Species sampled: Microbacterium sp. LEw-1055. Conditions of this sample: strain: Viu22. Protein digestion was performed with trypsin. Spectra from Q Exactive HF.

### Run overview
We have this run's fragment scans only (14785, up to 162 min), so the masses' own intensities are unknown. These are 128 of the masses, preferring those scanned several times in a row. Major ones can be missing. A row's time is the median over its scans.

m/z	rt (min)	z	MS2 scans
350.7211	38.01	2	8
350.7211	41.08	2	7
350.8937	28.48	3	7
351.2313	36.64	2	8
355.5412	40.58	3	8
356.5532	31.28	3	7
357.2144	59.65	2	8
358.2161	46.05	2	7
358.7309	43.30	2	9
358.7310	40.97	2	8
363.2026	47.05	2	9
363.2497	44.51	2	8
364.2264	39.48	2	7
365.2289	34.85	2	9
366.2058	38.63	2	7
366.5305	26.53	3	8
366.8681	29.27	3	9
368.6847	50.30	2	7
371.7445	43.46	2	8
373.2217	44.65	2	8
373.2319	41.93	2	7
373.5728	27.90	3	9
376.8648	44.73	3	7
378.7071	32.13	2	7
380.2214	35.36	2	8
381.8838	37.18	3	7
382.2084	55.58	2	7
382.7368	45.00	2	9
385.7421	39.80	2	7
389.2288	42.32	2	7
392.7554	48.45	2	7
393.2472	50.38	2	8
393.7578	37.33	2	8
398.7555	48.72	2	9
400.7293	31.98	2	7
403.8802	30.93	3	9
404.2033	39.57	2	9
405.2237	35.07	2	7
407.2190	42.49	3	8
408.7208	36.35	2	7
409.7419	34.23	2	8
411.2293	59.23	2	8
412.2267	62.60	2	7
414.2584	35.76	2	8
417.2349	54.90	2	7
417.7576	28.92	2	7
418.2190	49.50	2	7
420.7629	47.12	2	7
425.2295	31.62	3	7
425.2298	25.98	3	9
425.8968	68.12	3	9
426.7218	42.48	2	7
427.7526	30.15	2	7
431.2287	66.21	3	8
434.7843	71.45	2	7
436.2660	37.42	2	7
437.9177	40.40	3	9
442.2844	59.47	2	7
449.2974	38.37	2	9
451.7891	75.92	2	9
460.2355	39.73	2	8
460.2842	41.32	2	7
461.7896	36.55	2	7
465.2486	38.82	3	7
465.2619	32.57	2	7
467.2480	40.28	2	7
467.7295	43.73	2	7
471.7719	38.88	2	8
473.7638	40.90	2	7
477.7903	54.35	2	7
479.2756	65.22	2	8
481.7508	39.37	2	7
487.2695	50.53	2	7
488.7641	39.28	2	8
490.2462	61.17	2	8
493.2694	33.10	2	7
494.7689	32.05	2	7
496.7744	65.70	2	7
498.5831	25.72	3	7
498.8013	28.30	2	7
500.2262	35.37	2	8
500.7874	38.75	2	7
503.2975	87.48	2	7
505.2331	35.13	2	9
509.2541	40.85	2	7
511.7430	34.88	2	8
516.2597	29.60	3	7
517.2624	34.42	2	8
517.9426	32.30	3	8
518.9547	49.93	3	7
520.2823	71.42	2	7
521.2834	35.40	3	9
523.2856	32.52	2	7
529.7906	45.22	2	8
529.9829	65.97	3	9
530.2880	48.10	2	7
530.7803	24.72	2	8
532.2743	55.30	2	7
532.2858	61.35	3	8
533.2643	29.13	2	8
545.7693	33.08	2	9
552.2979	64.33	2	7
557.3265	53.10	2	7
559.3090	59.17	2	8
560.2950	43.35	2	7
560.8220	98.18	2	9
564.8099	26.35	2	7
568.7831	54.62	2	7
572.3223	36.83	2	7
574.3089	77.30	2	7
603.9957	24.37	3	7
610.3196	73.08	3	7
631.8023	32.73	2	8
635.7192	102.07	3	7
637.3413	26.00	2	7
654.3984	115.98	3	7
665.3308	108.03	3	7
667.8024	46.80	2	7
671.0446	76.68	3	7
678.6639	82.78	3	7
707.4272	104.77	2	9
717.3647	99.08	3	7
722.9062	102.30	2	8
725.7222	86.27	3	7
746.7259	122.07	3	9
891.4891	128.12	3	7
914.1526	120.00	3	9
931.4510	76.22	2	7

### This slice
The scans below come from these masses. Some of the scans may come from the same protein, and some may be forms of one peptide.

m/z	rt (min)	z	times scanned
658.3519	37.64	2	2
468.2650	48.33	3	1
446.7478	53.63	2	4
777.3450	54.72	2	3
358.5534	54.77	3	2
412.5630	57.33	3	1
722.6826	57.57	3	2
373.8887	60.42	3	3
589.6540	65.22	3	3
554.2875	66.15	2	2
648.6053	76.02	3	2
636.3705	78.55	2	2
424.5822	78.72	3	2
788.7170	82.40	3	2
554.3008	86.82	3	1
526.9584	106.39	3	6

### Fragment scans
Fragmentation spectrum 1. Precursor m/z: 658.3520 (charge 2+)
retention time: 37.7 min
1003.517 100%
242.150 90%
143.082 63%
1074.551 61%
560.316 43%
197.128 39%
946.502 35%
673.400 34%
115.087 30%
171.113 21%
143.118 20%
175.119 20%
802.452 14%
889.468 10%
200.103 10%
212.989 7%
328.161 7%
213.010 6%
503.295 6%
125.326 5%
Shortlist:
- AAVAGGSELGTQVR [99%]
Peaks accounted for: a2 (115.09) | b2 (143.08) | int(AV-CO) (143.12) | int(AV) (171.11) | y1 (175.12) | b3 (242.15) | y4 (503.30) | y5 (560.32) | y6 (673.40) | y7 (802.45) | y8 (889.47) | y9 (946.50) | y10 (1003.52) | y11 (1074.55)

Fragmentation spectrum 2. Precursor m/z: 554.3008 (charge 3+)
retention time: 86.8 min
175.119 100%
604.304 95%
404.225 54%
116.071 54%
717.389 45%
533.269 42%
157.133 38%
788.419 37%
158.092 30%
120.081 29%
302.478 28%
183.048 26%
Shortlist:
- STTTANLAIALAETGAR [90%]
From: non-specific protein-tyrosine kinase (NS220_03830, A0A147F0T8, Microbacterium testaceum)
Peaks accounted for: y1-NH3 (158.09) | y1 (175.12) | y4 (404.23) | y5 (533.27) | y6 (604.30) | y7 (717.39) | y8 (788.42)

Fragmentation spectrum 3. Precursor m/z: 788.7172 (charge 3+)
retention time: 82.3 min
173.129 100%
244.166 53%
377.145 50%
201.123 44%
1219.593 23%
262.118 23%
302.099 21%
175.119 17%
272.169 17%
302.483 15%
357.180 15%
Shortlist:
- FNDIQIGDEIETTEMVEKPR [90%]
From: Translation initiation factor IF-2 (infB, A0A4Y3QHI4, Microbacterium testaceum)
Peaks accounted for: y1 (175.12) | b2 (262.12) | y2 (272.17) | int(GDE) (302.10) | b3 (377.15) | y10 (1219.59)

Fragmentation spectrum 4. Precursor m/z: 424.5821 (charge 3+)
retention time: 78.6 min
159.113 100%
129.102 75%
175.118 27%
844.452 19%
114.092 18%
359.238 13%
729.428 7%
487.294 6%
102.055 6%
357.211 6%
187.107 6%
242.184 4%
Shortlist:
- SVLKDIEQAIR [99%]
Peaks accounted for: E immonium (102.06) | a2 (159.11) | y1 (175.12) | b2 (187.11) | int(LK) (242.18) | int(LKD) (357.21) | y3 (359.24) | y4 (487.29) | y6 (729.43) | y7 (844.45)

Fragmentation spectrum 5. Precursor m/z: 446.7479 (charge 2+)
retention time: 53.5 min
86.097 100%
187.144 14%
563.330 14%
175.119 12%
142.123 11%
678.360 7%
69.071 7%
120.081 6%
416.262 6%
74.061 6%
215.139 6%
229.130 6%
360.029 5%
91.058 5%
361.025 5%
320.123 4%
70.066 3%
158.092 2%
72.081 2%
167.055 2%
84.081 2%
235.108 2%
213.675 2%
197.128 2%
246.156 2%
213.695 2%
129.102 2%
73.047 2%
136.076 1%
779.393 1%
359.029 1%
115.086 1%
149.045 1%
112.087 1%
Shortlist:
- ITDFGIAR [98%]
From: non-specific serine/threonine protein kinase (DC432_03965, A0A2T7WVB1, Microbacterium testaceum)
Peaks accounted for: T immonium (74.06) | L/I immonium (86.10) | R-NH3 immonium (112.09) | F immonium (120.08) | y1-NH3 (158.09) | y1 (175.12) | a2 (187.14) | b2-H2O (197.13) | b2 (215.14) | y2-NH3 (229.13) | y2 (246.16) | int(DFG) (320.12) | y4 (416.26) | y5 (563.33) | y6 (678.36)

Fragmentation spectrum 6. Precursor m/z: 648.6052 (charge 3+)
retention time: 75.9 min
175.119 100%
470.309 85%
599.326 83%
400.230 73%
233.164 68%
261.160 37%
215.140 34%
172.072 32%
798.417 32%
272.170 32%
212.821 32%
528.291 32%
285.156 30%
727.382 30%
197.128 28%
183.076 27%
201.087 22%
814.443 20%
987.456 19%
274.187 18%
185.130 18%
Shortlist: not identified
A peptide near this m/z would explain some peaks: FLAELEASESAAQAQGPRA [z=3] - b2 (261.16) | y4 (400.23) | y5 (528.29) | y6 (599.33) | y7 (727.38) | y8 (798.42)

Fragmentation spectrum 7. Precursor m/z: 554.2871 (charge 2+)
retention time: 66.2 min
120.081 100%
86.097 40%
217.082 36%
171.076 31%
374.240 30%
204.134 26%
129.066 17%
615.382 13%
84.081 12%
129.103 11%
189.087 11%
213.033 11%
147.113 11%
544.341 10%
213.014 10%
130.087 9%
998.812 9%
Shortlist:
- TDFEAGIGLGK [99%]
From: Translation initiation factor IF-2 (infB, A0A4Y3QHI4, Microbacterium testaceum)
Peaks accounted for: K-NH3 immonium (84.08) | L/I immonium (86.10) | F immonium (120.08) | int(AG) (129.07) | y1-H2O (129.10) | y1-NH3 (130.09) | y1 (147.11) | a2 (189.09) | y2 (204.13) | b2 (217.08) | y4 (374.24) | y6 (544.34) | y7 (615.38)

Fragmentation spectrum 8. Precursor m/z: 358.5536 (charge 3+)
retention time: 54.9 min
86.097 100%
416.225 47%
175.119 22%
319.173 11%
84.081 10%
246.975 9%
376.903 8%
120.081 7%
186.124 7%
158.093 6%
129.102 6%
Shortlist:
- GKLFVLPSGR [90%]
From: non-specific protein-tyrosine kinase (NS220_03830, A0A147F0T8, Microbacterium testaceum)
Peaks accounted for: K-NH3 immonium (84.08) | L/I immonium (86.10) | F immonium (120.08) | y1-NH3 (158.09) | y1 (175.12) | b2 (186.12) | y3 (319.17) | y4 (416.23)

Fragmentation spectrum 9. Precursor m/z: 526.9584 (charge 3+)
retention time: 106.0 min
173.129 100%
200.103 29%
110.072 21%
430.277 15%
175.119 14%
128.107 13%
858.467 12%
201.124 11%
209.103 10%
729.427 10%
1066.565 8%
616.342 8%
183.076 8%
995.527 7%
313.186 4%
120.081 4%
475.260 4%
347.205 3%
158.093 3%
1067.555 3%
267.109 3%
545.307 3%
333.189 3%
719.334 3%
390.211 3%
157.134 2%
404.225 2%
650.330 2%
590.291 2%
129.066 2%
Shortlist:
- SIAQIAHEIADLAAR [99%]
Peaks accounted for: H immonium (110.07) | y1-NH3 (158.09) | a2 (173.13) | y1 (175.12) | int(AQ) (200.10) | b2 (201.12) | int(AH) (209.10) | int(HE) (267.11) | int(IAQ) (313.19) | y4 (430.28) | y5 (545.31) | y6 (616.34) | y7 (729.43) | y8 (858.47) | y9 (995.53) | y10 (1066.57)

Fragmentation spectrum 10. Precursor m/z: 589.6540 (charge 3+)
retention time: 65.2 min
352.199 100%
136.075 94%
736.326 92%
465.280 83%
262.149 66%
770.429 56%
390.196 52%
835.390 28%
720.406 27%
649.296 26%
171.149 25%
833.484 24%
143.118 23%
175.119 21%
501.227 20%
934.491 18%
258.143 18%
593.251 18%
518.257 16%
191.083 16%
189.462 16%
Shortlist:
- ITHLPTGIVVSMQNEK [75%]
- ITHLPTGLVVSMQNEK [5%]
- LTHLPTGIVVSMQNEK [5%]
- ITHIPTGLVVSMQNEK [5%]
From: Peptide chain release factor 2 (prfB, A0ACD4BA32, Microbacterium maritypicum)
Peaks accounted for (first sequence): y2-H2O (258.14) | b3 (352.20) | y3 (390.20) | b4 (465.28) | y4-NH3 (501.23) | y4 (518.26) | y5 (649.30) | b7 (720.41) | y6 (736.33) | b8 (833.48) | y7 (835.39)

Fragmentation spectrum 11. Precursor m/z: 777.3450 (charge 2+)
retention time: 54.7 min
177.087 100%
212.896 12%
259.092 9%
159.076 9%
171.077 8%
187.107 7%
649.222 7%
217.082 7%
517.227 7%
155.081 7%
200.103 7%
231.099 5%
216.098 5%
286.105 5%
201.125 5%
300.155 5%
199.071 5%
Shortlist:
- AGASTELDTSSEEVSA [60%]
Peaks accounted for: y2-H2O (159.08) | y2 (177.09) | int(VS) (187.11) | int(DT-H2O) (199.07) | b3 (200.10) | int(GAS) (216.10) | int(DT) (217.08) | int(TE) (231.10) | int(EE) (259.09) | b6 (517.23)

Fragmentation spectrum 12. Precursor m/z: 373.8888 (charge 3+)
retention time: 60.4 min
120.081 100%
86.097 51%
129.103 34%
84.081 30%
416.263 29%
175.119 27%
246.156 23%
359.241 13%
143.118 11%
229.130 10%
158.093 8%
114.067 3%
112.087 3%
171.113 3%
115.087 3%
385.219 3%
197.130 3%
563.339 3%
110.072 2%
Against scan 5, the neutral mass is about 227.16 Da heavier. Shared peaks include scan 5's y1, y2, y4 and y5.
Shortlist:
- VKITDFGIAR [98%]
From: non-specific serine/threonine protein kinase (DC432_03965, A0A2T7WVB1, Microbacterium testaceum)
Peaks accounted for: K-NH3 immonium (84.08) | L/I immonium (86.10) | R-NH3 immonium (112.09) | F immonium (120.08) | int(GI-CO) (143.12) | y1-NH3 (158.09) | int(GI) (171.11) | y1 (175.12) | y2-NH3 (229.13) | y2 (246.16) | y3 (359.24) | y4 (416.26) | y5 (563.34)

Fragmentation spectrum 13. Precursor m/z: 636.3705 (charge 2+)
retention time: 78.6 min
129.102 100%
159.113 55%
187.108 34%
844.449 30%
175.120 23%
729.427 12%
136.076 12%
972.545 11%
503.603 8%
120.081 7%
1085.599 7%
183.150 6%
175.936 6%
Same neutral mass as scan 4, at another charge and at about the same time. Shared peaks include that scan's b2, y1, y6 and y7.
Shortlist:
- SVLKDIEQAIR [99%]
Peaks accounted for: a2 (159.11) | y1 (175.12) | b2 (187.11) | y6 (729.43) | y7 (844.45) | y8 (972.55)

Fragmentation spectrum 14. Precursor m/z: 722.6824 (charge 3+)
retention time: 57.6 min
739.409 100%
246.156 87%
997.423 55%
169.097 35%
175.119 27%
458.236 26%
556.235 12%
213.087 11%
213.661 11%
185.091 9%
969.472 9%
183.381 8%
Shortlist:
- [Acetyl]-STSTHPTENVTTEPALPDAR [90%]
Peaks accounted for: int(PA) (169.10) | y1 (175.12) | b2-H2O (213.09) | y2 (246.16) | y4 (458.24) | b5 (556.24) | y7 (739.41) | b9 (997.42)

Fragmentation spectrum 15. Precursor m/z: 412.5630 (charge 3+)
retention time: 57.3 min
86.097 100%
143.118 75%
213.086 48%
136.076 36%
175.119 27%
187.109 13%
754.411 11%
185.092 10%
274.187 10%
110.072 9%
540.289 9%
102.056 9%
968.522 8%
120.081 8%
Shortlist:
- GLPDVTLEHVR [99%]
Peaks accounted for: L/I immonium (86.10) | E immonium (102.06) | H immonium (110.07) | a2 (143.12) | y1 (175.12) | int(PD-CO) (185.09) | int(PD) (213.09) | y2 (274.19) | y4 (540.29) | y6 (754.41) | y8 (968.52)

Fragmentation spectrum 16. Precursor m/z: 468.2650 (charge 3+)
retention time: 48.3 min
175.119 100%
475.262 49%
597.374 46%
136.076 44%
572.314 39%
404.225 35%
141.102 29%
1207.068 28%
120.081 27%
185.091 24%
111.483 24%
Shortlist:
- LVRLDYAPAGATR [90%]
Peaks accounted for: Y immonium (136.08) | y1 (175.12) | y4 (404.23) | y5 (475.26) | y6 (572.31) | b5 (597.37)

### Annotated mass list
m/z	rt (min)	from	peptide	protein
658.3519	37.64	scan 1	AAVAGGSELGTQVR	-
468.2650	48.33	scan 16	LVRLDYAPAGATR	-
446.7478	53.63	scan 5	ITDFGIAR	non-specific serine/threonine protein kinase (A0A2T7WVB1)
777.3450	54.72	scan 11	AGASTELDTSSEEVSA (uncertain)	-
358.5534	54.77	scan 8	GKLFVLPSGR	non-specific protein-tyrosine kinase (A0A147F0T8)
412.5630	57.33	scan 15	GLPDVTLEHVR	-
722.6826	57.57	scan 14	[Acetyl]-STSTHPTENVTTEPALPDAR	-
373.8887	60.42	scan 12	VKITDFGIAR	non-specific serine/threonine protein kinase (A0A2T7WVB1)
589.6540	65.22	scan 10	ITHLPTGIVVSMQNEK (I or L uncertain)	prfB
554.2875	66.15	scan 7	TDFEAGIGLGK	infB
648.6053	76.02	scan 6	no label	-
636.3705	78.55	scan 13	SVLKDIEQAIR	-
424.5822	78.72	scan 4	SVLKDIEQAIR	-
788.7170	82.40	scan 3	FNDIQIGDEIETTEMVEKPR	infB
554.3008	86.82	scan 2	STTTANLAIALAETGAR	non-specific protein-tyrosine kinase (A0A147F0T8)
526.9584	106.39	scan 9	SIAQIAHEIADLAAR	-

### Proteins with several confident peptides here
- Scans 2 and 8: 2 peptides of non-specific protein-tyrosine kinase (NS220_03830, A0A147F0T8, Microbacterium testaceum). These scans cover residues 278-294 and 339-348 of its 475 residues.
- Scans 3 and 7: 2 peptides of Translation initiation factor IF-2 (infB, A0A4Y3QHI4, Microbacterium testaceum). These scans cover residues 905-935 of its 936 residues.
- Scans 5 and 12: 2 peptides of non-specific serine/threonine protein kinase (DC432_03965, A0A2T7WVB1, Microbacterium testaceum). These scans cover residues 150-159 of its 592 residues.